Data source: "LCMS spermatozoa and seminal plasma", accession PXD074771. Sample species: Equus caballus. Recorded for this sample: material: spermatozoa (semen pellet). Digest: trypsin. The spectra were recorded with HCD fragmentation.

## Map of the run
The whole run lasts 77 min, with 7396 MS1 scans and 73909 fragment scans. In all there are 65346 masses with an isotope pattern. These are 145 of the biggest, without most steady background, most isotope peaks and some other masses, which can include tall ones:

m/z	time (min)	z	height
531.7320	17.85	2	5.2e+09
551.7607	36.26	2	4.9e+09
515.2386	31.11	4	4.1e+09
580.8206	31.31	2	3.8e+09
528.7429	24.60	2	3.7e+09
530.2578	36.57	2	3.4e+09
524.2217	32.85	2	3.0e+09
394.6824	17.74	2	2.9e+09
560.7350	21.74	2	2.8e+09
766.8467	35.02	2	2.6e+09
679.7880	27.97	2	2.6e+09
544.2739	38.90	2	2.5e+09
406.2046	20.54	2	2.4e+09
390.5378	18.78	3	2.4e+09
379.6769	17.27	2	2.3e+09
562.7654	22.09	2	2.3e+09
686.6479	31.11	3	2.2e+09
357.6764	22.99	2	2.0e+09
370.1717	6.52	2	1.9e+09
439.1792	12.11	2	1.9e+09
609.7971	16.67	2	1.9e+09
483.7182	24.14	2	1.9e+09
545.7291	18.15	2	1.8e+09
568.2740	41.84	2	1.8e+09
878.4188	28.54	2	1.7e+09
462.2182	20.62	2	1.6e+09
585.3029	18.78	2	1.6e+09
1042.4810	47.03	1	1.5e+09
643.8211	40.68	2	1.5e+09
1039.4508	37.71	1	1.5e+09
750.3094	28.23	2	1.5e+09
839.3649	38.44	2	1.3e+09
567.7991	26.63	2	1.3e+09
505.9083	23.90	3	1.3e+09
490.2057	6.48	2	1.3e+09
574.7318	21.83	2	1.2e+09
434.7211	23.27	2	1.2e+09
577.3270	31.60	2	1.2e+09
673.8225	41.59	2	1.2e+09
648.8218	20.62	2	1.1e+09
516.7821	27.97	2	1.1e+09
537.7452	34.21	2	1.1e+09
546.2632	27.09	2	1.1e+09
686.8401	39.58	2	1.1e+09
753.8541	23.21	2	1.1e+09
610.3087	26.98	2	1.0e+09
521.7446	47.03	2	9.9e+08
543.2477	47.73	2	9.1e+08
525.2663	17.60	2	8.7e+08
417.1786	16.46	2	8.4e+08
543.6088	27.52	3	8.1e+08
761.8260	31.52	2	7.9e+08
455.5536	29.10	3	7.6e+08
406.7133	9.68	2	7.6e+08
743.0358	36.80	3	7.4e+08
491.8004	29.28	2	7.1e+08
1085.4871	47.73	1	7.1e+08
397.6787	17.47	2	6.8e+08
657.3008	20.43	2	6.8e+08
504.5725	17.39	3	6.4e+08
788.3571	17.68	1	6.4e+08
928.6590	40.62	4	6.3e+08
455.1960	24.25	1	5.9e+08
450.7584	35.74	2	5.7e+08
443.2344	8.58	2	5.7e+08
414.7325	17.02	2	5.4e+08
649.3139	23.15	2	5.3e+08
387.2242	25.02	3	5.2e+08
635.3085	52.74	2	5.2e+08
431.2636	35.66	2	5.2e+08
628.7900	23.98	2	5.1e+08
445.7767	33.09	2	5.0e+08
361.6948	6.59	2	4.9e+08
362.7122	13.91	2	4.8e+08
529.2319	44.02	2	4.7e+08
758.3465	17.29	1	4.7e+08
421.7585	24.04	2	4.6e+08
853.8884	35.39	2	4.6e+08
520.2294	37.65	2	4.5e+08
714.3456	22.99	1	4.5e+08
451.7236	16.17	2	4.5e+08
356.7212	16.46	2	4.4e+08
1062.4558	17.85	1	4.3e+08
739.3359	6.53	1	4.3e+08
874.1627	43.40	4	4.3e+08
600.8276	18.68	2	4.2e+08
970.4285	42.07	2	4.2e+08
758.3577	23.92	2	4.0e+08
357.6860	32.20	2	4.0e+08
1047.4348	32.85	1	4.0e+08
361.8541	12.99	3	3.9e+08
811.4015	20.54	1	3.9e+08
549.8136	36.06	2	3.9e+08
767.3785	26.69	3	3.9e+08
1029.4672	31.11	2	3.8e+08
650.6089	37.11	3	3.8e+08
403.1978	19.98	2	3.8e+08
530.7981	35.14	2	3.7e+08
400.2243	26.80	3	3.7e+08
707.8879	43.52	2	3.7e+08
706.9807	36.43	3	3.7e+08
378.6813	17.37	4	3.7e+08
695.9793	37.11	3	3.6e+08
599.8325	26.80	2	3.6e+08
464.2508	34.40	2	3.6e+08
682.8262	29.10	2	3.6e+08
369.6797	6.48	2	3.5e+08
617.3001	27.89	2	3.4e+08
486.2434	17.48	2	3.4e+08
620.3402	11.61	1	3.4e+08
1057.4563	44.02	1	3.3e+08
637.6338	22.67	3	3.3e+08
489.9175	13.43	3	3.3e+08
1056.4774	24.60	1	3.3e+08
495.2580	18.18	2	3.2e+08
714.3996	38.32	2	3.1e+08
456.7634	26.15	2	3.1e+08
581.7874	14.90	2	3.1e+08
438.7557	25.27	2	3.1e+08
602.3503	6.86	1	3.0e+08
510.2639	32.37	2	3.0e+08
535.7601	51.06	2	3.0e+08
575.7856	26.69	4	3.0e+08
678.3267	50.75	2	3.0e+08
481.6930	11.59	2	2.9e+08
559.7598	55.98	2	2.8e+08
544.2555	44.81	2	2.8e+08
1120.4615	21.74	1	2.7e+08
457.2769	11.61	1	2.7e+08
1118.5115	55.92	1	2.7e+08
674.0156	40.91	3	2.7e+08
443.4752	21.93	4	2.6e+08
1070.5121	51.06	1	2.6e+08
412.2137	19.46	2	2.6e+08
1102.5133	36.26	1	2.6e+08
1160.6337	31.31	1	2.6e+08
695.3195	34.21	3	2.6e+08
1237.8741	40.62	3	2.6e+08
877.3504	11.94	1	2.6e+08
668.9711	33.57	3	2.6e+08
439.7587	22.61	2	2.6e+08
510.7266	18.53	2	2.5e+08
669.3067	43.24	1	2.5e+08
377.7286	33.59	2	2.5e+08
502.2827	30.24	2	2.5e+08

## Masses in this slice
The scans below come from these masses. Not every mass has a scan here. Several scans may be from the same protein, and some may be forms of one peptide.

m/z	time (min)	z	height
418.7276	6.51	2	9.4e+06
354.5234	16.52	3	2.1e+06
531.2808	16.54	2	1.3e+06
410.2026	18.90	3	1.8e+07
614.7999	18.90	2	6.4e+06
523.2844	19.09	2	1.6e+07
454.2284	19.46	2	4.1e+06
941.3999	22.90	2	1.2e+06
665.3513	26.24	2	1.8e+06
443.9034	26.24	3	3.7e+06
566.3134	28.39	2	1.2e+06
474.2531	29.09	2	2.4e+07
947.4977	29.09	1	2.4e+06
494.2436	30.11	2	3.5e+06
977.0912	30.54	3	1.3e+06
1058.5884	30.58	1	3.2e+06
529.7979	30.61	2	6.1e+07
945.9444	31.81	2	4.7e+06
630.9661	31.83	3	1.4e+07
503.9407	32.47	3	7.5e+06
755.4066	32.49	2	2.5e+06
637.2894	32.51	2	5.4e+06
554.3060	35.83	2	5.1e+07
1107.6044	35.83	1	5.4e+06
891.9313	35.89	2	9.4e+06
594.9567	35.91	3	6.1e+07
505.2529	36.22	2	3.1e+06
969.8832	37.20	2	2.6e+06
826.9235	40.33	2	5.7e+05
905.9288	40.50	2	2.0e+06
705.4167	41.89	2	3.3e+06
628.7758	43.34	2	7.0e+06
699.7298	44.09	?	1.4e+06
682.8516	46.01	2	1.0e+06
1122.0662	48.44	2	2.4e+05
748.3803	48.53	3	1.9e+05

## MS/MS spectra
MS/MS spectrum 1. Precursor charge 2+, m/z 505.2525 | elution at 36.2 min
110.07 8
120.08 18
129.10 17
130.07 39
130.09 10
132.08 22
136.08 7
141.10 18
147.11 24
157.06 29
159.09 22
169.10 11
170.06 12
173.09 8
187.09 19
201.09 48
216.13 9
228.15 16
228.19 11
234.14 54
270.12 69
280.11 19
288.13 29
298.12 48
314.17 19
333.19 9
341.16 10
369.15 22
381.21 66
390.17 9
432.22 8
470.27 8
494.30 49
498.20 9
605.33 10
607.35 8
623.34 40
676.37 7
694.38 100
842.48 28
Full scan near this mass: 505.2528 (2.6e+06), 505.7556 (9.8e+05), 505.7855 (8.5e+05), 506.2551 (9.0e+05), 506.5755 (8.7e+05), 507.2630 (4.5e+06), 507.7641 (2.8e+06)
Likeliest peptide: EWAEIFSK
Assignment confidence: confident, 99%
Other possibilities: none
Protein: Phospholipase B-like (PLBD1, A0A9L0S1D6)
Peaks accounted for:
120.08,imm. F
129.10,y1-H2O
130.09,y1-NH3
147.11,y1
159.09,imm. W
173.09,int(AE-CO)
201.09,int(AE)
216.13,y2-H2O
234.14,y2
288.13,a2
298.12,b2-H2O
314.17,int(AEI)
369.15,b3-H2O
381.21,y3
432.22,y7-NH3 2+
494.30,y4
498.20,b4-H2O
605.33,y5-H2O
623.34,y5
676.37,y6-H2O
694.38,y6

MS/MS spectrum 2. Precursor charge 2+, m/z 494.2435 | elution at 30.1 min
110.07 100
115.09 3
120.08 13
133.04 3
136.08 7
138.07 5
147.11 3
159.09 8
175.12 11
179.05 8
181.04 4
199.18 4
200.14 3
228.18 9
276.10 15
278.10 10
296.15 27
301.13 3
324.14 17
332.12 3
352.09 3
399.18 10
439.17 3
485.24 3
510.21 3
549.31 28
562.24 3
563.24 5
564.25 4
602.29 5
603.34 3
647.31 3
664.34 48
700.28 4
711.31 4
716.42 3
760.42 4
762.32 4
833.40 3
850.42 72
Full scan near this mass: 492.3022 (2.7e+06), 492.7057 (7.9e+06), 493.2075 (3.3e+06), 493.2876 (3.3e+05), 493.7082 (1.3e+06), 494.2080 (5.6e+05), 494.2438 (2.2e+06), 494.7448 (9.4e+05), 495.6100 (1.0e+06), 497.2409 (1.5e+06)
Likeliest peptide: HWDFNIR
Assignment confidence: confident, 99%
Other possibilities: none
Protein: Phospholipase B-like (PLBD1, A0A9L0S1D6)
Peaks accounted for:
110.07,imm. H
120.08,imm. F
159.09,imm. W
175.12,y1
296.15,a2
324.14,b2
439.17,b3
485.24,prec-H2O 2+
549.31,y4
647.31,y5-NH3
664.34,y5
700.28,b5
833.40,y6-NH3
850.42,y6

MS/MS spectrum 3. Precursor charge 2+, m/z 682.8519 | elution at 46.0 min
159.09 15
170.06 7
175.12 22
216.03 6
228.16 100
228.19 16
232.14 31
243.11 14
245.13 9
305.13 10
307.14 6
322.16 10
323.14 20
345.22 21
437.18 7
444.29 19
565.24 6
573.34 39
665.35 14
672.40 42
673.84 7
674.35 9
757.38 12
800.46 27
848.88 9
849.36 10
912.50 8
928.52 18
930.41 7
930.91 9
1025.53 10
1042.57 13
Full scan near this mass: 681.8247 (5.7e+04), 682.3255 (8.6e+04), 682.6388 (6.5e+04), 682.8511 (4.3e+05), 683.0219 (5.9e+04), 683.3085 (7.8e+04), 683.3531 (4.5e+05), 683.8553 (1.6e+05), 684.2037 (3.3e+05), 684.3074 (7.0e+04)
Likeliest peptide: (fo)-FFNQQVEVLGR
Assignment confidence: probable, 85%
Other possibilities: other (unlikely, 15%)
Protein: Zona pellucida binding protein (ZPBP, A0A3Q2GWC0)
Peaks accounted for:
175.12,y1
232.14,y2
243.11,int(NQ)
305.13,b2-H2O
323.14,b2
345.22,y3
437.18,b3
444.29,y4
565.24,b4
573.34,y5
672.40,y6
673.84,prec-H2O 2+
674.35,prec-NH3 2+
800.46,y7
928.52,y8
1025.53,y9-NH3
1042.57,y9

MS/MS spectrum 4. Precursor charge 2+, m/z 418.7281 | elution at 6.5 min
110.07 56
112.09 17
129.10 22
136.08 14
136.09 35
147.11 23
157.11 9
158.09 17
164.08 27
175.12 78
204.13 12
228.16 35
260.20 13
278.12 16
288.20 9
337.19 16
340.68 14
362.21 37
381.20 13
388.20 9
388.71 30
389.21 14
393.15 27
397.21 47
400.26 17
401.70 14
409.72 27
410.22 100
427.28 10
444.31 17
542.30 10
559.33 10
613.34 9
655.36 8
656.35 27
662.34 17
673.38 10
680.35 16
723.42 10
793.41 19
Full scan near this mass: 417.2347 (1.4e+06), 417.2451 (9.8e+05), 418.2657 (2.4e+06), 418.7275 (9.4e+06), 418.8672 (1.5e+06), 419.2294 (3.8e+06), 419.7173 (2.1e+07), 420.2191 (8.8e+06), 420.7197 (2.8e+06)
Likeliest peptide: not identified

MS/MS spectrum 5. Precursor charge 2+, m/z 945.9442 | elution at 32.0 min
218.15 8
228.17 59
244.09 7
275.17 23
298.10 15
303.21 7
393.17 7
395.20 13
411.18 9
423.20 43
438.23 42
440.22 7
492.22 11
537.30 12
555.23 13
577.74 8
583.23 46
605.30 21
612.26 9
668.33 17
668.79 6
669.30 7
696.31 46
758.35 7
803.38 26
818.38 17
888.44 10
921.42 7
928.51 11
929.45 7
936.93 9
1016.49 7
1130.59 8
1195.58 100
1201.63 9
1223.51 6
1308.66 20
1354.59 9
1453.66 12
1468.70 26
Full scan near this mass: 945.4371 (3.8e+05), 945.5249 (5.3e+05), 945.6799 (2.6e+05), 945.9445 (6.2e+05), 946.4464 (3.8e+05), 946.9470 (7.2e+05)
Likeliest peptide: DGIHC(cam)LPC(cam)NSSLVYGAK
Assignment confidence: confident, 99%
Other possibilities: none
Protein: Zona pellucida binding protein (ZPBP, A0A3Q2GWC0)
Peaks accounted for:
218.15,y2
275.17,y3
298.10,int(HC(cam))
395.20,a4
411.18,int(IHC(cam))
423.20,b4
438.23,y4
537.30,y5
555.23,a5
577.74,b10 2+
583.23,b5
612.26,b11-H2O 2+
668.79,b12-H2O 2+
696.31,b6
803.38,y14 2+
888.44,y16 2+
936.93,prec-H2O 2+
1195.58,y11
1308.66,y12
1354.59,b12
1453.66,b13
1468.70,y13

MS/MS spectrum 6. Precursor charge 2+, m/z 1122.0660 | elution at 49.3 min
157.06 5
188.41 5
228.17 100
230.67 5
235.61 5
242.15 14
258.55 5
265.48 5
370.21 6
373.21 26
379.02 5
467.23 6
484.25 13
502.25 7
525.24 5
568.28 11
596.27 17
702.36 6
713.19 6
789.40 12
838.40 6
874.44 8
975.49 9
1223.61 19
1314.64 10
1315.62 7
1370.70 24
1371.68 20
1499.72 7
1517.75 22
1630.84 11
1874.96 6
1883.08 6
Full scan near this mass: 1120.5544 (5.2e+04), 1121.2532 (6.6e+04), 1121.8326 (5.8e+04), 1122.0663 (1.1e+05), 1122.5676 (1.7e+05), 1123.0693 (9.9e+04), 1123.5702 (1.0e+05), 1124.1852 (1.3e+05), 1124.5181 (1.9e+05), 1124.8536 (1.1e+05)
Likeliest peptide: AGLQNELFFTFSVSSIEPEK
Assignment confidence: confident, 99%
Other possibilities: none
Protein: Zona pellucida binding protein (ZPBP, A0A3Q2GWC0)
Peaks accounted for:
242.15,b3
370.21,b4
373.21,y3
467.23,b5-NH3
484.25,b5
502.25,y4
596.27,b6-NH3
702.36,y6
789.40,y7
975.49,y9
1223.61,y11
1370.70,y12
1499.72,y13-H2O
1517.75,y13
1630.84,y14

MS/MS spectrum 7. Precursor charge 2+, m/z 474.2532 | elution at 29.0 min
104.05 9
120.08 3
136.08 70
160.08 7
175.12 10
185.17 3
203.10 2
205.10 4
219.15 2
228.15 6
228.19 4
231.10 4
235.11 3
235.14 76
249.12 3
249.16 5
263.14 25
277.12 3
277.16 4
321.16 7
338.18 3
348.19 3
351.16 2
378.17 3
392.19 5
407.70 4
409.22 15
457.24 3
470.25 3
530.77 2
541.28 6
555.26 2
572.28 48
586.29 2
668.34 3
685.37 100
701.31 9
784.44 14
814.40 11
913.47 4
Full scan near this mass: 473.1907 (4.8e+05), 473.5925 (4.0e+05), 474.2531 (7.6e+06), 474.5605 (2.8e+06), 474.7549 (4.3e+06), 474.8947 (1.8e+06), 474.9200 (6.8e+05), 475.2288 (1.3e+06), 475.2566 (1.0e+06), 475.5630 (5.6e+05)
Likeliest peptide: YVIYAYR
Assignment confidence: confident, 99%
Other possibilities: none
Protein: Zona pellucida binding protein (ZPBP, A0A3Q2GWC0)
Peaks accounted for:
136.08,imm. Y
175.12,y1
235.14,a2
249.16,int(IY-CO)
263.14,b2
277.16,int(IY)
321.16,y2-NH3
338.18,y2
348.19,int(IYA)
392.19,y3-NH3
409.22,y3
555.26,y4-NH3
572.28,y4
668.34,y5-NH3
685.37,y5
784.44,y6

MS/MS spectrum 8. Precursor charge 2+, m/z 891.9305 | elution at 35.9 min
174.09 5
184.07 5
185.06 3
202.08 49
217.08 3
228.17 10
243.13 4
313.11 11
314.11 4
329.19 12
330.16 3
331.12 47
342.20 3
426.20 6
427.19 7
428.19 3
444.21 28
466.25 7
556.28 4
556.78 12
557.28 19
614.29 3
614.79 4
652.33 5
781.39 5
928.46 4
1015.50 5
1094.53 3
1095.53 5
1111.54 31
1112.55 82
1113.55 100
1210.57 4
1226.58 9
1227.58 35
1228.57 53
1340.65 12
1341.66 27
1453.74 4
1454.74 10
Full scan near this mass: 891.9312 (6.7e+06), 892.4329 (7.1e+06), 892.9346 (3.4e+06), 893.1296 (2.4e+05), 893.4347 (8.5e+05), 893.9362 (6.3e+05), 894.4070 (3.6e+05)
Likeliest peptide: NSELIDPSFQWHGPR
Assignment confidence: confident, 99%
Other possibilities: none
Protein: Zona pellucida binding protein (ZPBP, A0A3Q2GWC0)
Peaks accounted for:
174.09,a2
184.07,b2-H2O
185.06,b2-NH3
202.08,b2
313.11,b3-H2O
329.19,y3
331.12,b3
342.20,int(LID)
426.20,b4-H2O
444.21,b4
466.25,y4
556.28,y9 2+
652.33,y5
1111.54,y9
1226.58,y10

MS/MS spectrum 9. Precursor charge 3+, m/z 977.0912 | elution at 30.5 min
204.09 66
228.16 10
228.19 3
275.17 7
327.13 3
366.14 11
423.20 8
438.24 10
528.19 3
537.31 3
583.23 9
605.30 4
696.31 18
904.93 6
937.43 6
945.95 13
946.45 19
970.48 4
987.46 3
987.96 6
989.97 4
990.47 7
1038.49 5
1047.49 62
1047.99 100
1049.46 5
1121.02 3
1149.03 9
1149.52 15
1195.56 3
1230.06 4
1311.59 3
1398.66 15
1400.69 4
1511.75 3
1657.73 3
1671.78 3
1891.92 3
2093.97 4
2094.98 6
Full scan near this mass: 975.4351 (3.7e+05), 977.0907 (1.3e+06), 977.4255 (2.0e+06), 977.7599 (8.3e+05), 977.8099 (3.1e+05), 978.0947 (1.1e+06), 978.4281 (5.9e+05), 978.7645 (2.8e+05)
Likeliest peptide: DGIHC(cam)LPC(cam)NSSLVYGAK with an N-glycan of about 1038 Da, composition not settled
Assignment confidence: probable, 90%
Other possibilities: none
Protein: Zona pellucida binding protein (ZPBP, A0A3Q2GWC0)
Peaks accounted for:
204.09,HexNAc oxonium
275.17,y3
366.14,HexHexNAc oxonium
423.20,b4
438.24,y4
528.19,Hex2HexNAc oxonium
537.31,y5
583.23,b5
696.31,b6
945.95,Y0 2+
946.45,Y0 2+ isotope
1149.03,Y2 2+
1230.06,Y3 2+
2093.97,Y1
2094.98,Y1 isotope

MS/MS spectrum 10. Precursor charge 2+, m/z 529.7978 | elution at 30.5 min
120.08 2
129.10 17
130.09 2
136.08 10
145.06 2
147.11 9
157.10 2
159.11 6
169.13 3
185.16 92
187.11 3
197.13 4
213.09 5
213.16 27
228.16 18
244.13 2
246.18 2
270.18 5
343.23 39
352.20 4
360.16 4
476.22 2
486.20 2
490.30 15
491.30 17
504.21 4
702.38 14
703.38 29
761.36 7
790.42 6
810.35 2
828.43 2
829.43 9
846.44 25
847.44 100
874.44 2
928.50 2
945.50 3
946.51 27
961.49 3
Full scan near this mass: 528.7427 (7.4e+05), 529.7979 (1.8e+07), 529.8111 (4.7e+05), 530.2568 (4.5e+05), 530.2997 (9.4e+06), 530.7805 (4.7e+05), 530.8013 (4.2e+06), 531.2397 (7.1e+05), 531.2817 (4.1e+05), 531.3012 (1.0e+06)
Likeliest peptide: IVGSPDFPVK
Assignment confidence: confident, 99%
Other possibilities: none
Protein: Zona pellucida binding protein (ZPBP, A0A3Q2GWC0)
Peaks accounted for:
120.08,imm. F
129.10,y1-H2O
130.09,y1-NH3
145.06,int(GS)
147.11,y1
157.10,int(VG)
169.13,int(PV-CO)
185.16,a2
197.13,int(PV)
213.09,int(PD)
213.16,b2
244.13,int(VGS)
246.18,y2
270.18,b3
343.23,y3
360.16,int(PDF)
490.30,y4
702.38,y6
828.43,y8-H2O
846.44,y8
945.50,y9

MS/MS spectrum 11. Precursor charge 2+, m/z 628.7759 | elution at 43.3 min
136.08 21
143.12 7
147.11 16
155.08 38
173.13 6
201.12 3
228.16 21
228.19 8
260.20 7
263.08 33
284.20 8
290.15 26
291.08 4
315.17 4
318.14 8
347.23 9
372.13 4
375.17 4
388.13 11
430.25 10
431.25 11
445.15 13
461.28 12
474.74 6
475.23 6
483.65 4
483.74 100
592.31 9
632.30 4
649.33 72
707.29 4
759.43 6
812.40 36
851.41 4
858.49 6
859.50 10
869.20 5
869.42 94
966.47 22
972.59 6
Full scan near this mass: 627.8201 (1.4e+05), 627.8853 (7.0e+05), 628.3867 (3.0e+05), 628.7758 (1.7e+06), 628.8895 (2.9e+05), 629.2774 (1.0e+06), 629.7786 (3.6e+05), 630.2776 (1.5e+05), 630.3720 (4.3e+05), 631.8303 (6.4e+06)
Likeliest peptide: C(pyrocam)FPGYGMNSLK
Assignment confidence: likely, 75%
Other possibilities: other (unlikely, 25%)
Protein: Zona pellucida binding protein (ZPBP, A0A3Q2GWC0), if the peptide is right
Peaks accounted for:
136.08,imm. Y
147.11,y1
155.08,int(PG)
173.13,int(SL-CO)
201.12,int(SL)
260.20,y2
263.08,a2
291.08,b2
315.17,int(NSL)
318.14,int(PGY)
347.23,y3
375.17,int(PGYG)
388.13,b3
445.15,b4
461.28,y4
475.23,y9-NH3 2+
483.74,y9 2+
592.31,y5
632.30,y6-NH3
649.33,y6
812.40,y7
851.41,y8-H2O
869.42,y8
966.47,y9

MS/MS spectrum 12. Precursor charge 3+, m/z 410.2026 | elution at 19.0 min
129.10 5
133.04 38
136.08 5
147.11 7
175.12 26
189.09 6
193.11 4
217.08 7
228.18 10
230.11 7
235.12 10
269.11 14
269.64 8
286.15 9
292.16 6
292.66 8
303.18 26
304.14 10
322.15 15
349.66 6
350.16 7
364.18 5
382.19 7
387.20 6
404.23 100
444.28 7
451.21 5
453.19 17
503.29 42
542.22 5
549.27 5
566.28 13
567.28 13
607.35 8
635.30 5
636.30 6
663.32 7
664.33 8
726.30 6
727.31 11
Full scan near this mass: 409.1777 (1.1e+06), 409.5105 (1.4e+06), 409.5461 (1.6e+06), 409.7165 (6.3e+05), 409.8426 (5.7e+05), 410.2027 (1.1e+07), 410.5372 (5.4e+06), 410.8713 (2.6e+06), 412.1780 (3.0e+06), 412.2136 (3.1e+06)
Likeliest peptide: SPHMLC(cam)VTQR
Assignment confidence: confident, 99%
Other possibilities: none
Protein: Zona pellucida binding protein (ZPBP, A0A3Q2GWC0)
Peaks accounted for:
133.04,imm. C(cam)
175.12,y1
230.11,int(TQ)
235.12,int(PH)
269.11,int(HM)
286.15,y2-NH3
303.18,y2
304.14,b3-H2O
322.15,b3
382.19,int(HML)
387.20,y3-NH3
404.23,y3
453.19,b4
503.29,y4
542.22,int(HMLC(cam))
566.28,b5
663.32,y5
726.30,b6

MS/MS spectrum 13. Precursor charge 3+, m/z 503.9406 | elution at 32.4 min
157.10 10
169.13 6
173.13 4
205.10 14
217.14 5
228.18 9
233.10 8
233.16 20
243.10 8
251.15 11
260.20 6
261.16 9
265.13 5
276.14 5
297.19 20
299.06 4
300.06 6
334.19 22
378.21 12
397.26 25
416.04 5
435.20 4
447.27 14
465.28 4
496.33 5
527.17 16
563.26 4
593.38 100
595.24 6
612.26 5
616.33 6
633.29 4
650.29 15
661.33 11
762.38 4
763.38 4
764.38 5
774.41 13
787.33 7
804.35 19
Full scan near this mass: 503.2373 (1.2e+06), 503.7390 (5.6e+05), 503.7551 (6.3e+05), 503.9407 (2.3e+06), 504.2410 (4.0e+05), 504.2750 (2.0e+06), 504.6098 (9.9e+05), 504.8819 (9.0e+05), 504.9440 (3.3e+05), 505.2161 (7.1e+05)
Likeliest peptide: LFQEDNGIPVHLK
Assignment confidence: confident, 98%
Other possibilities: none
Protein: Cytochrome c oxidase subunit 7A2, mitochondrial (COX7A2, A0A9L0RJM5)
Peaks accounted for:
233.16,a2
251.15,int(HL)
260.20,y2
261.16,b2
276.14,int(FQ)
297.19,y5 2+
334.19,int(PVH)
397.26,y3
447.27,int(IPVH)
496.33,y4
593.38,y5
616.33,y11-H2O 2+
633.29,b5
787.33,b7-NH3
804.35,b7

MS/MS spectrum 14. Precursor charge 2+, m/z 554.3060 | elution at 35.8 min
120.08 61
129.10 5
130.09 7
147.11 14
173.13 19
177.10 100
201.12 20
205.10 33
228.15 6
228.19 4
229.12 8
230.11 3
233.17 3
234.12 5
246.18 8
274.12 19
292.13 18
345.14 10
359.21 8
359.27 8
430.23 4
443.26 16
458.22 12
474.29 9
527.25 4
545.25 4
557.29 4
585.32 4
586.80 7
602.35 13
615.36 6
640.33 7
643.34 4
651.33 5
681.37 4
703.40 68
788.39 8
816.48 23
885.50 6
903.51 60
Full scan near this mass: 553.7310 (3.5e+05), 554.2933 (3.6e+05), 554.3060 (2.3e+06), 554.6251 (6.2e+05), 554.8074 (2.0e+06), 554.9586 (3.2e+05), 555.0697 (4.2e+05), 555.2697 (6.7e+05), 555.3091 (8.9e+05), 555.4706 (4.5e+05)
Likeliest peptide: GFSLTQDLVK
Assignment confidence: confident, 99%
Other possibilities: none
Protein: Zona pellucida binding protein (ZPBP, A0A3Q2GWC0)
Peaks accounted for:
120.08,imm. F
129.10,y1-H2O
130.09,y1-NH3
147.11,y1
173.13,int(SL-CO)
177.10,a2
201.12,int(SL)
205.10,b2
229.12,int(DL)
230.11,int(TQ)
246.18,y2
274.12,b3-H2O
292.13,b3
345.14,int(TQD)
359.27,y3
430.23,int(SLTQ)
443.26,y8-H2O 2+
458.22,int(LTQD)
474.29,y4
585.32,y5-NH3
602.35,y5
703.40,y6
816.48,y7
885.50,y8-H2O
903.51,y8

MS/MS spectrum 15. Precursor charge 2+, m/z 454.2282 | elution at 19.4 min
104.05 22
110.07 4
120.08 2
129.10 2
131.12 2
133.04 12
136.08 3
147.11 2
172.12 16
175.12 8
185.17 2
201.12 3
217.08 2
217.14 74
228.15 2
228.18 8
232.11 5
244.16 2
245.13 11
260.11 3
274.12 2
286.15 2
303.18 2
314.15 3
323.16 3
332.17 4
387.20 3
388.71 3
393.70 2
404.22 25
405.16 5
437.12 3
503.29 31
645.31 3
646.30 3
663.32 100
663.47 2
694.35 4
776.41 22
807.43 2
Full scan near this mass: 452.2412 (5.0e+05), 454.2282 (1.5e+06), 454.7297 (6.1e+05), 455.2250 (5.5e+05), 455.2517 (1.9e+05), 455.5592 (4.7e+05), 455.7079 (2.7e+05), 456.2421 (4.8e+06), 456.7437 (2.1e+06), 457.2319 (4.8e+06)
Against scan 12, the neutral mass is about 321.14 Da lighter. Shared peaks include scan 12's y1, y2, y3, y4 and y5. Shifted by that mass: that scan's b5 to 245.13 (b2 here), b6 to 405.16 (b3 here).
Likeliest peptide: MLC(cam)VTQR
Assignment confidence: confident, 99%
Other possibilities: none
Protein: Zona pellucida binding protein (ZPBP, A0A3Q2GWC0)
Peaks accounted for:
104.05,imm. M
133.04,imm. C(cam)
175.12,y1
201.12,int(VT)
217.14,a2
232.11,int(C(cam)V-CO)
245.13,b2
260.11,int(C(cam)V)
274.12,int(LC(cam))
286.15,y2-NH3
303.18,y2
323.16,y5-H2O 2+
332.17,y5 2+
387.20,y3-NH3
388.71,y6 2+
404.22,y3
405.16,b3
503.29,y4
645.31,y5-H2O
646.30,y5-NH3
663.32,y5
776.41,y6

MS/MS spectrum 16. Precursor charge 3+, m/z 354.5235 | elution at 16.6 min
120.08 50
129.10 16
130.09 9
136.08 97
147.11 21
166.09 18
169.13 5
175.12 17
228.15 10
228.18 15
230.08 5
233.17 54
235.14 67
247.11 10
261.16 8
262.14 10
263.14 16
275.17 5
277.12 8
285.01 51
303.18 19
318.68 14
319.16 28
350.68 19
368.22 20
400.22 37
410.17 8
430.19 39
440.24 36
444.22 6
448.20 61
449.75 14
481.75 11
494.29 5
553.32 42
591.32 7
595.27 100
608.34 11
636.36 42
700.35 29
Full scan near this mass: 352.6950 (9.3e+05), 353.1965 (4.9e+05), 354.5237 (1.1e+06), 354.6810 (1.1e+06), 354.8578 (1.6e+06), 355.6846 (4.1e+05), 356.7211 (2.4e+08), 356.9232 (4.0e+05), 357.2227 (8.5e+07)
Likeliest peptide: VYVM(ox)LHQR
Assignment confidence: confident, 99%
Other possibilities: none
Protein: Zona pellucida binding protein (ZPBP, A0A3Q2GWC0)
Peaks accounted for:
136.08,imm. Y
175.12,y1
235.14,a2
263.14,b2
303.18,y2
318.68,y5-CH4SO 2+
350.68,y5 2+
368.22,y6-CH4SO 2+
400.22,y6 2+
410.17,int(YVM(ox))
440.24,y3
444.22,b7 2+
449.75,y7-CH4SO 2+
481.75,y7 2+
553.32,y4
636.36,y5-CH4SO
700.35,y5

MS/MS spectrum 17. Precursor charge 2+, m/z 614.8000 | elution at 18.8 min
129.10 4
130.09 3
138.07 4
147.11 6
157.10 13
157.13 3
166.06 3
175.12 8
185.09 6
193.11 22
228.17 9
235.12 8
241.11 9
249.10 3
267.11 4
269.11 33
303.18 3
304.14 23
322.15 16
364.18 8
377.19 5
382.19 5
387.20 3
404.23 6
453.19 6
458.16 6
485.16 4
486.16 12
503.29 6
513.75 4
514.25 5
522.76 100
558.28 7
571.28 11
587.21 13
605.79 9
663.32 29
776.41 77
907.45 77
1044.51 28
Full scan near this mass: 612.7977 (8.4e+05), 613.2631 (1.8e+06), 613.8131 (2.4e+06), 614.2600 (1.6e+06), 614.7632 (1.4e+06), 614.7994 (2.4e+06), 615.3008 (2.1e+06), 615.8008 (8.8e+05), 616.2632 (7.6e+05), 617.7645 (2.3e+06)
The same neutral mass as scan 12, in a different charge state and at about the same time. Shared peaks include that scan's b3, b4, y1, y2, y3, y4 and y5.
Likeliest peptide: SPHMLC(cam)VTQR
Assignment confidence: confident, 99%
Other possibilities: none
Protein: Zona pellucida binding protein (ZPBP, A0A3Q2GWC0)
Peaks accounted for:
157.10,a2
175.12,y1
185.09,b2
235.12,int(PH)
241.11,int(HM-CO)
269.11,int(HM)
303.18,y2
304.14,b3-H2O
322.15,b3
382.19,int(HML)
387.20,y3-NH3
404.23,y3
453.19,b4
503.29,y4
513.75,y8-H2O 2+
514.25,y8-NH3 2+
522.76,y8 2+
571.28,y9 2+
605.79,prec-H2O 2+
663.32,y5
776.41,y6
907.45,y7
1044.51,y8

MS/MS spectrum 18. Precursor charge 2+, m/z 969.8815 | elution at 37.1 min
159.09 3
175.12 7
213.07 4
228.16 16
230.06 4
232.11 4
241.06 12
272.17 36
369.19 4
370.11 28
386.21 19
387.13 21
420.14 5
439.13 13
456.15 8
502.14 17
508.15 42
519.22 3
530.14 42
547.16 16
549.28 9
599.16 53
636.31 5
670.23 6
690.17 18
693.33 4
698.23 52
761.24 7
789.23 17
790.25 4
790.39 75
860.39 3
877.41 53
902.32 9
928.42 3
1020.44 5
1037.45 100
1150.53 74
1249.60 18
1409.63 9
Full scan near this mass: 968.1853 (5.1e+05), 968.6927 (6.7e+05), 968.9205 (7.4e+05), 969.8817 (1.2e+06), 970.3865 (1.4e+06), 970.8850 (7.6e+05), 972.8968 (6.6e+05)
Likeliest peptide: C(pyrocam)PEC(cam)C(cam)VIC(cam)SPGSYNPR
Assignment confidence: likely, 75%
Other possibilities: other (unlikely, 25%)
Protein: Zona pellucida binding protein (ZPBP, A0A3Q2GWC0), if the peptide is right
Peaks accounted for:
175.12,y1
213.07,a2
241.06,b2
272.17,y2
369.19,y3-NH3
370.11,b3
386.21,y3
387.13,int(PEC(cam))
420.14,int(C(cam)C(cam)V)
502.14,a4
519.22,int(PGSYN)
530.14,b4
547.16,int(PEC(cam)C(cam))
549.28,y4
636.31,y5
690.17,b5
693.33,y6
761.24,a6
789.23,b6
790.39,y7
860.39,y8-NH3
877.41,y8
902.32,b7
1037.45,y9
1150.53,y10
1249.60,y11
1409.63,y12

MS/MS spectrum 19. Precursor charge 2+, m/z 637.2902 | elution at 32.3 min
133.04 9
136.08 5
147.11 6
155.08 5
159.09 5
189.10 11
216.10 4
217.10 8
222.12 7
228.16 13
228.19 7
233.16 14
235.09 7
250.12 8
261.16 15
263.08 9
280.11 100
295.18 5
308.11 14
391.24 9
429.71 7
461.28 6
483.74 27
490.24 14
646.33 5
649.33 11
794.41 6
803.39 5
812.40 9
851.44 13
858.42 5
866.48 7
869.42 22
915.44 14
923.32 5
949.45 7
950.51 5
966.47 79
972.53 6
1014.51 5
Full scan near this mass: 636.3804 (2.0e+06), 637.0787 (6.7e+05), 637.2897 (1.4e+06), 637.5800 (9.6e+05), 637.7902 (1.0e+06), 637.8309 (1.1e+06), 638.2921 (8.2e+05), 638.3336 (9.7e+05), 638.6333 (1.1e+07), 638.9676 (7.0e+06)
Likeliest peptide: C(cam)FPGYGMNSLK
Assignment confidence: confident, 99%
Other possibilities: none
Protein: Zona pellucida binding protein (ZPBP, A0A3Q2GWC0)
Peaks accounted for:
133.04,a1
136.08,imm. Y
147.11,y1
155.08,int(PG)
280.11,a2
308.11,b2
461.28,y4
483.74,y9 2+
649.33,y6
812.40,y7
869.42,y8
949.45,y9-NH3
966.47,y9

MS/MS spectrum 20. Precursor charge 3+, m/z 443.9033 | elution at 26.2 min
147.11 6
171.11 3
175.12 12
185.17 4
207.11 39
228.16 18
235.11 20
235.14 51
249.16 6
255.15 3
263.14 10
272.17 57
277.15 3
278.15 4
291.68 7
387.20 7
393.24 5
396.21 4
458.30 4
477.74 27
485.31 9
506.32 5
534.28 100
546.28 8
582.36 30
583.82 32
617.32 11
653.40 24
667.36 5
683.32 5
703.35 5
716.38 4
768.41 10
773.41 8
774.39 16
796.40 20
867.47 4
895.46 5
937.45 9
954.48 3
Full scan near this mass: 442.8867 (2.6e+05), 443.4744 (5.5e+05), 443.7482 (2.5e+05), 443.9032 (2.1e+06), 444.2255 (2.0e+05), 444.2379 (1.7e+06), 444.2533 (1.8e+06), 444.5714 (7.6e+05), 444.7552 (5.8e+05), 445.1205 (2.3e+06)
Against scan 7, this peptide measures about 382.20 Da heavier. The peaks in common include scan 7's b2 and y1. Moved by the same mass: that scan's y4 to 954.48 (y7 here).
Likeliest peptide: YVIYAYREPR
Assignment confidence: confident, 99%
Other possibilities: none
Protein: Zona pellucida binding protein (ZPBP, A0A3Q2GWC0)
Peaks accounted for:
175.12,y1
207.11,int(YA-CO)
235.11,int(YA)
235.14,a2
249.16,int(IY-CO)
255.15,y2-NH3
263.14,b2
272.17,y2
277.15,int(IY)
396.21,y6 2+
477.74,y7 2+
534.28,y8 2+
583.82,y9 2+
703.35,y5-NH3
773.41,y6-H2O
774.39,y6-NH3
937.45,y7-NH3
954.48,y7

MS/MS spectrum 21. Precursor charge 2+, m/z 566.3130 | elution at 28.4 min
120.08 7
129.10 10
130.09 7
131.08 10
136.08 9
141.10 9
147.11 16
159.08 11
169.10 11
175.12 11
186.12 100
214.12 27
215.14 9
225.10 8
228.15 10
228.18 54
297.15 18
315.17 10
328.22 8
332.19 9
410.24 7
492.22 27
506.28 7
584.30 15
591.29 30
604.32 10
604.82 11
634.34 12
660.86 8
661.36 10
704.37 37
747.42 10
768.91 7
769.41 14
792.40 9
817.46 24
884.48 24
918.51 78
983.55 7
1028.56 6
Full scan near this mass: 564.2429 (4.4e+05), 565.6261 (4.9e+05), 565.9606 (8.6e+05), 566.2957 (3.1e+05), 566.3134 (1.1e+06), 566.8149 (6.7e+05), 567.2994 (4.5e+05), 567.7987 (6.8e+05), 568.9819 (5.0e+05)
Likeliest peptide: NVTLLVC(cam)GQK
Assignment confidence: confident, 99%
Other possibilities: none
Protein: Na(+)/H(+) exchange regulatory cofactor NHE-RF3 (PDZK1, F6ZYG3)
Peaks accounted for:
129.10,y1-H2O
130.09,y1-NH3
147.11,y1
186.12,a2
214.12,b2
215.14,int(TL)
297.15,b3-H2O
315.17,b3
328.22,int(TLL)
332.19,y3
410.24,b4-H2O
492.22,y4
591.29,y5
704.37,y6
817.46,y7
918.51,y8

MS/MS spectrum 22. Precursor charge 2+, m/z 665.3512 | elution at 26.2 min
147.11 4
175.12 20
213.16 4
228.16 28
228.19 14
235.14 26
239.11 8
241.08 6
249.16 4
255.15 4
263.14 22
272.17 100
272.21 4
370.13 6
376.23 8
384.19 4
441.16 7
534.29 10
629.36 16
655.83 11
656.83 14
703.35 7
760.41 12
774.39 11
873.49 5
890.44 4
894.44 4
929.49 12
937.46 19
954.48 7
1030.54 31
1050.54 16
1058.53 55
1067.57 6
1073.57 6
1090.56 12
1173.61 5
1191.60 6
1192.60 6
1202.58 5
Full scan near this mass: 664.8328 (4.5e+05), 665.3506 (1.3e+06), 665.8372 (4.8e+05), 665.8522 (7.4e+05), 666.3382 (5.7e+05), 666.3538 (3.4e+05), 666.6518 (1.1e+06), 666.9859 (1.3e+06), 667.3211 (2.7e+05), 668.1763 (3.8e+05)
The same neutral mass as scan 20, at another charge and at about the same time. Recurring here: scan 20's b2, y1, y2, y7 and y8 2+.
Likeliest peptide: YVIYAYREPR
Assignment confidence: confident, 99%
Other possibilities: none
Protein: Zona pellucida binding protein (ZPBP, A0A3Q2GWC0)
Peaks accounted for:
175.12,y1
213.16,int(VI)
235.14,a2
255.15,y2-NH3
263.14,b2
272.17,y2
376.23,b3
384.19,y3-NH3
534.29,y8 2+
656.83,prec-NH3 2+
703.35,y5-NH3
774.39,y6-NH3
929.49,b7
937.46,y7-NH3
954.48,y7
1030.54,a8
1050.54,y8-NH3
1058.53,b8
1067.57,y8

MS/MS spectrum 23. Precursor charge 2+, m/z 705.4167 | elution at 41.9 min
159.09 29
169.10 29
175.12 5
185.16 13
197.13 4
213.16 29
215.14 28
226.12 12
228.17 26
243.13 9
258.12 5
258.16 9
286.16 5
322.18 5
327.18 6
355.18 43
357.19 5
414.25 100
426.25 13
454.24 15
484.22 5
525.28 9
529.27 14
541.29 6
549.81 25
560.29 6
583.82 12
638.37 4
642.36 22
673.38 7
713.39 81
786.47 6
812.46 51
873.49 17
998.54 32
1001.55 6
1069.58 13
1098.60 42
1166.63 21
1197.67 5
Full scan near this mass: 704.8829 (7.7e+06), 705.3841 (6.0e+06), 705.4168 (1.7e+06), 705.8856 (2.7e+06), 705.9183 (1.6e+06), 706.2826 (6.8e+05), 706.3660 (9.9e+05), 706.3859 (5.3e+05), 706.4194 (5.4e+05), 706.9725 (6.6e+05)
Likeliest peptide: LVVPQSLLAWQR
Assignment confidence: confident, 99%
Other possibilities: none
Protein: Phospholipase B-like (PLBD1, A0A9L0S1D6)
Peaks accounted for:
159.09,imm. W
175.12,y1
185.16,a2
213.16,b2
541.29,y9-NH3 2+
549.81,y9 2+
560.29,y4
673.38,y5
786.47,y6
873.49,y7
1001.55,y8
1098.60,y9
1197.67,y10
Probable co-eluting peptide: EIPAWVALDPAAR [z=2] - b2 243.13, y4 414.25, y5 529.27, y6 642.36, y7 713.39, y8 812.46, y9 998.54, y10 1069.58, y11 1166.63

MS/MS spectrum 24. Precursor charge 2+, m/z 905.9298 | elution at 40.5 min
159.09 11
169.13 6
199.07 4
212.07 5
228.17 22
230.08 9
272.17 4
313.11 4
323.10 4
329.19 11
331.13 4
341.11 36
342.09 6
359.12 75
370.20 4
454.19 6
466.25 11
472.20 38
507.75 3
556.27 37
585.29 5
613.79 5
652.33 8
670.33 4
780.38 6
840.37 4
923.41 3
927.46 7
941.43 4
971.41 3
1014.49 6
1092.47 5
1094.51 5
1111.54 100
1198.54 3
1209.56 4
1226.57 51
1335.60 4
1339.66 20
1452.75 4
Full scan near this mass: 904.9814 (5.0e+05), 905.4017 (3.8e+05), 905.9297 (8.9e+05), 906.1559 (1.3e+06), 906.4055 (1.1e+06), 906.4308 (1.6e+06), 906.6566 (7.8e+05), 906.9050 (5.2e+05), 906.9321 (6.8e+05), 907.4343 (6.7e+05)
Against scan 8, this peptide measures about 28.00 Da heavier. Recurring here: scan 8's y3, y4, y5, y9, y9 2+ and y10. Moved by the same mass: scan 8's b2 to 230.08, b3 to 359.12, b4 to 472.20.
Likeliest peptide: (fo)-NSELIDPSFQWHGPR
Assignment confidence: probable, 85%
Other possibilities: other (unlikely, 15%)
Protein: Zona pellucida binding protein (ZPBP, A0A3Q2GWC0)
Peaks accounted for:
159.09,imm. W
212.07,b2-H2O
230.08,b2
272.17,y2
329.19,y3
331.13,a3
341.11,b3-H2O
342.09,b3-NH3
359.12,b3
454.19,b4-H2O
466.25,y4
472.20,b4
507.75,y8 2+
556.27,y9 2+
585.29,b5
613.79,y10 2+
652.33,y5
670.33,y11 2+
780.38,y6
927.46,y7
1014.49,y8
1094.51,y9-NH3
1111.54,y9
1226.57,y10
1339.66,y11
1452.75,y12

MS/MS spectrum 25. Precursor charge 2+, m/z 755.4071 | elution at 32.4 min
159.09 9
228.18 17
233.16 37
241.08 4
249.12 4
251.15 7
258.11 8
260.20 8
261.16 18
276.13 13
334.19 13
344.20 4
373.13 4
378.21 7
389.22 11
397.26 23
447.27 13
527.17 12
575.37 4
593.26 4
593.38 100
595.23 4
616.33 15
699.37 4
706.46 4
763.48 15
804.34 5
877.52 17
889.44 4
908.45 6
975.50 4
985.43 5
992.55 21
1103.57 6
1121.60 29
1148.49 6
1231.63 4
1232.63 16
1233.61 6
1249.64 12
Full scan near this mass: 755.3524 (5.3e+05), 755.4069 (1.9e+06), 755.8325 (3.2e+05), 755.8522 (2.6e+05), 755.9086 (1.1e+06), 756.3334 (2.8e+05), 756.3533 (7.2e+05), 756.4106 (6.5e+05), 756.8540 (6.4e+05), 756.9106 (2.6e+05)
Same neutral mass as scan 13, at another charge and at about the same time. Recurring here: that scan's b2, b7, y2, y3 and y5.
Likeliest peptide: LFQEDNGIPVHLK
Assignment confidence: confident, 99%
Other possibilities: none
Protein: Cytochrome c oxidase subunit 7A2, mitochondrial (COX7A2, A0A9L0RJM5)
Peaks accounted for:
233.16,a2
251.15,int(HL)
258.11,int(QE)
260.20,y2
261.16,b2
276.13,int(FQ)
334.19,int(PVH)
373.13,int(QED)
389.22,b3
397.26,y3
447.27,int(IPVH)
593.38,y5
616.33,y11-H2O 2+
706.46,y6
763.48,y7
804.34,b7
877.52,y8
992.55,y9
1103.57,y10-H2O
1121.60,y10
1231.63,y11-H2O
1249.64,y11

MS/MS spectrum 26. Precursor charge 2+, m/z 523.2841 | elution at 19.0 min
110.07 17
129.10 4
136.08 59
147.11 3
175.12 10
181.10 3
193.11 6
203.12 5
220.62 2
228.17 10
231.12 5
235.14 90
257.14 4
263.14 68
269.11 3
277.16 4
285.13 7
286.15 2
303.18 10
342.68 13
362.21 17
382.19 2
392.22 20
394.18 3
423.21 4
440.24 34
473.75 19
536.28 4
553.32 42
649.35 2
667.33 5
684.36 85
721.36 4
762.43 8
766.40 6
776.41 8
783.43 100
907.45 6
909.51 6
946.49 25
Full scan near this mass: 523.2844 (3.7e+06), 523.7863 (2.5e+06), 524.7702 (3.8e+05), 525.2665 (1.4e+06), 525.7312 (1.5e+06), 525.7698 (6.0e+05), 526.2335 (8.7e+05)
Relative to scan 16, the neutral mass is about 16.00 Da lighter. Recurring here: scan 16's b2, y1, y2, y3 and y4. Shifted by that mass, divided by the ion's charge: that scan's y5 to 684.36, y5 2+ to 342.68, y6 2+ to 392.22, y7 2+ to 473.75.
Likeliest peptide: VYVMLHQR
Assignment confidence: confident, 99%
Other possibilities: none
Protein: Zona pellucida binding protein (ZPBP, A0A3Q2GWC0)
Peaks accounted for:
110.07,imm. H
136.08,imm. Y
175.12,y1
203.12,int(VM-CO)
231.12,int(VM)
235.14,a2
263.14,b2
277.16,y4 2+
286.15,y2-NH3
303.18,y2
342.68,y5 2+
362.21,b3
382.19,int(MLH)
392.22,y6 2+
394.18,int(YVM)
423.21,y3-NH3
440.24,y3
473.75,y7 2+
553.32,y4
667.33,y5-NH3
684.36,y5
766.40,y6-NH3
783.43,y6
946.49,y7

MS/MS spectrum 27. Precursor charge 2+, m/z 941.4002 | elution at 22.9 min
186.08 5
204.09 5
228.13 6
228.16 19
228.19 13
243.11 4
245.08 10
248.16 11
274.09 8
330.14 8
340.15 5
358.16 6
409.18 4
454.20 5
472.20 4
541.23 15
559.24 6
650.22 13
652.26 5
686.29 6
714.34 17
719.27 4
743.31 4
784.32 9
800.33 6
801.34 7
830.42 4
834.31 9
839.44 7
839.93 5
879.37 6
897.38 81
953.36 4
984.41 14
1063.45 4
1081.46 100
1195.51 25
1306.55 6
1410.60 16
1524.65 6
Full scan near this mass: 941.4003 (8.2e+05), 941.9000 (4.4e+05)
Likeliest peptide: EDLNSQNPSPGGC(cam)YDTK
Assignment confidence: confident, 99%
Other possibilities: none
Protein: Phospholipase B-like (PLBD1, A0A9L0S1D6)
Peaks accounted for:
228.13,int(LN)
243.11,int(QN)
245.08,b2
248.16,y2
330.14,int(NSQ)
340.15,b3-H2O
358.16,b3
454.20,b4-H2O
472.20,b4
541.23,y10 2+
559.24,b5
650.22,int(PGGC(cam)YD)
686.29,y5
743.31,y6
784.32,b7-NH3
800.33,y7
801.34,b7
879.37,y8-H2O
897.38,y8
984.41,y9
1063.45,y10-H2O
1081.46,y10
1195.51,y11
1306.55,y12-NH3
1410.60,y13
1524.65,y14

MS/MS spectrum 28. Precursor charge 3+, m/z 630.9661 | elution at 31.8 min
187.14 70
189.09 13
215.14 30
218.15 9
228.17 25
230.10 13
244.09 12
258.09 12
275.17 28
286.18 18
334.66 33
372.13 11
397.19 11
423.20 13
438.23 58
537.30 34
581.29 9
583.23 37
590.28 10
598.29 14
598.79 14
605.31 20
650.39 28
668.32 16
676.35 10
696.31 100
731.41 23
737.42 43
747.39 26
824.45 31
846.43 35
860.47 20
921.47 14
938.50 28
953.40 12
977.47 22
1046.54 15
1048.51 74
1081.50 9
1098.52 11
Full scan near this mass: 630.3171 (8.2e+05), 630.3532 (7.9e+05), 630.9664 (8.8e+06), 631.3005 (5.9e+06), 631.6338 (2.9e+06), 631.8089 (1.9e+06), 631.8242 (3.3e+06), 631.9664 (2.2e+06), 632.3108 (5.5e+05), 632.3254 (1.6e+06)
Same neutral mass as scan 5, in a different charge state and at about the same time. Recurring here: that scan's b4, b5, b6, y2, y3, y4 and y5.
Likeliest peptide: DGIHC(cam)LPC(cam)NSSLVYGAK
Assignment confidence: confident, 99%
Other possibilities: none
Protein: Zona pellucida binding protein (ZPBP, A0A3Q2GWC0)
Peaks accounted for:
218.15,y2
230.10,int(PC(cam)-CO)
258.09,int(PC(cam))
275.17,y3
372.13,int(PC(cam)N)
397.19,b7 2+
423.20,b4
438.23,y4
537.30,y5
583.23,b5
598.29,y11 2+
598.79,y11 2+ isotope
650.39,y6
668.32,a6
696.31,b6
737.42,y7
824.45,y8
921.47,y9-NH3
938.50,y9
953.40,b8
1081.50,y10-NH3
1098.52,y10
Probable co-eluting peptide: DTGELAESLAEK [z=2] - y6 676.35, y7 747.39, y8 860.47, y10 1046.54

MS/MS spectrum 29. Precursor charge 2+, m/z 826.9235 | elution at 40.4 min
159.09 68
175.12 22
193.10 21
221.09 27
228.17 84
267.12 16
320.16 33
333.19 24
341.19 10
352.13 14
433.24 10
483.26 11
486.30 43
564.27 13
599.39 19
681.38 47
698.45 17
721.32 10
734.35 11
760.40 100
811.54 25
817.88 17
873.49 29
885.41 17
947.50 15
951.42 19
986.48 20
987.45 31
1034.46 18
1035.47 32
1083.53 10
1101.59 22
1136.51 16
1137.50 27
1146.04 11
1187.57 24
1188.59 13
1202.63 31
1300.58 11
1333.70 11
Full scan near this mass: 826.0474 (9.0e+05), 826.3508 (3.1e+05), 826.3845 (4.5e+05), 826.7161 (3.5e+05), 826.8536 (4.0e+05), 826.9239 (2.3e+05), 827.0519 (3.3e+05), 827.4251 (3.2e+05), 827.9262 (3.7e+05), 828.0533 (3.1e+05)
Likeliest peptide: GVYMTDIIPQSVAMK
Assignment confidence: probable, 90%
Other possibilities: none
Protein: Na(+)/H(+) exchange regulatory cofactor NHE-RF3 (PDZK1, F6ZYG3)
Peaks accounted for:
320.16,b3
483.26,int(PQSVA)
760.40,y7
873.49,y8
1101.59,y10
1187.57,b11-H2O
1202.63,y11
1333.70,y12
Probable co-eluting peptide: GYMYWTDWDTNAK [z=2] - b2 221.09, b3 352.13, y4 433.24, y6 734.35, y9 1136.51

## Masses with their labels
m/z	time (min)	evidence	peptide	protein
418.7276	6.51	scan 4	unknown	-
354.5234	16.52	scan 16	VYVM(ox)LHQR	ZPBP
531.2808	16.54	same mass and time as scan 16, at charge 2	VYVM(ox)LHQR	ZPBP
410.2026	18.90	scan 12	SPHMLC(cam)VTQR	ZPBP
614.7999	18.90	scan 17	SPHMLC(cam)VTQR	ZPBP
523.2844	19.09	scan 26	VYVMLHQR	ZPBP
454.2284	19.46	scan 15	MLC(cam)VTQR	ZPBP
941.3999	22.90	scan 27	EDLNSQNPSPGGC(cam)YDTK	PLBD1
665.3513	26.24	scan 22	YVIYAYREPR	ZPBP
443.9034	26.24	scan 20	YVIYAYREPR	ZPBP
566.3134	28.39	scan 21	NVTLLVC(cam)GQK	PDZK1
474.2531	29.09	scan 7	YVIYAYR	ZPBP
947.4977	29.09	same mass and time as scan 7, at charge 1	YVIYAYR	ZPBP
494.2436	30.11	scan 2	HWDFNIR	PLBD1
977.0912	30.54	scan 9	DGIHC(cam)LPC(cam)NSSLVYGAK plus an N-glycan near 1038 Da; its composition is open	ZPBP
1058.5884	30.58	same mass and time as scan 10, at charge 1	IVGSPDFPVK	ZPBP
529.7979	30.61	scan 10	IVGSPDFPVK	ZPBP
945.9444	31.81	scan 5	DGIHC(cam)LPC(cam)NSSLVYGAK	ZPBP
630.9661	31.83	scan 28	DGIHC(cam)LPC(cam)NSSLVYGAK	ZPBP
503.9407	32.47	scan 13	LFQEDNGIPVHLK	COX7A2
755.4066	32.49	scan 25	LFQEDNGIPVHLK	COX7A2
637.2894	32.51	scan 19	C(cam)FPGYGMNSLK	ZPBP
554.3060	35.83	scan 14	GFSLTQDLVK	ZPBP
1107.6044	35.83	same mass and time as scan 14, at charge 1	GFSLTQDLVK	ZPBP
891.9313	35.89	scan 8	NSELIDPSFQWHGPR	ZPBP
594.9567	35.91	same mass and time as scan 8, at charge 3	NSELIDPSFQWHGPR	ZPBP
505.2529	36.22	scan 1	EWAEIFSK	PLBD1
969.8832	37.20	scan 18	C(pyrocam)PEC(cam)C(cam)VIC(cam)SPGSYNPR (uncertain)	ZPBP, if the peptide is right
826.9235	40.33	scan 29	GVYMTDIIPQSVAMK	PDZK1
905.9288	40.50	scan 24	(fo)-NSELIDPSFQWHGPR	ZPBP
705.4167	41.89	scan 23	LVVPQSLLAWQR	PLBD1
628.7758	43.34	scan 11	C(pyrocam)FPGYGMNSLK (uncertain)	ZPBP, if the peptide is right
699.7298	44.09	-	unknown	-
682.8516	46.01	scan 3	(fo)-FFNQQVEVLGR	ZPBP
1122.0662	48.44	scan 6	AGLQNELFFTFSVSSIEPEK	ZPBP
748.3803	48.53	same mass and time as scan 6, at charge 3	AGLQNELFFTFSVSSIEPEK	ZPBP

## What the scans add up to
- Scans 1, 2, 23 and 27: 4 peptides of Phospholipase B-like (PLBD1, A0A9L0S1D6). These scans cover residues 261-267, 315-326, 339-346 and 478-494 of its 557 residues.
- Scans 3, 5, 6, 7, 8, 9, 10, 12, 14, 15, 16, 17, 19, 20, 22, 24, 26 and 28: 12 peptides of Zona pellucida binding protein (ZPBP, A0A3Q2GWC0). These scans cover residues 185-222, 225-239, 291-300, 356-375, 401-411, 434-444 and 464-480 of its 497 residues. Scans 11 and 18 may belong here too.
- Scans 21 and 29: 2 peptides of Na(+)/H(+) exchange regulatory cofactor NHE-RF3 (PDZK1, F6ZYG3). These scans cover residues 184-198 and 475-484 of its 545 residues.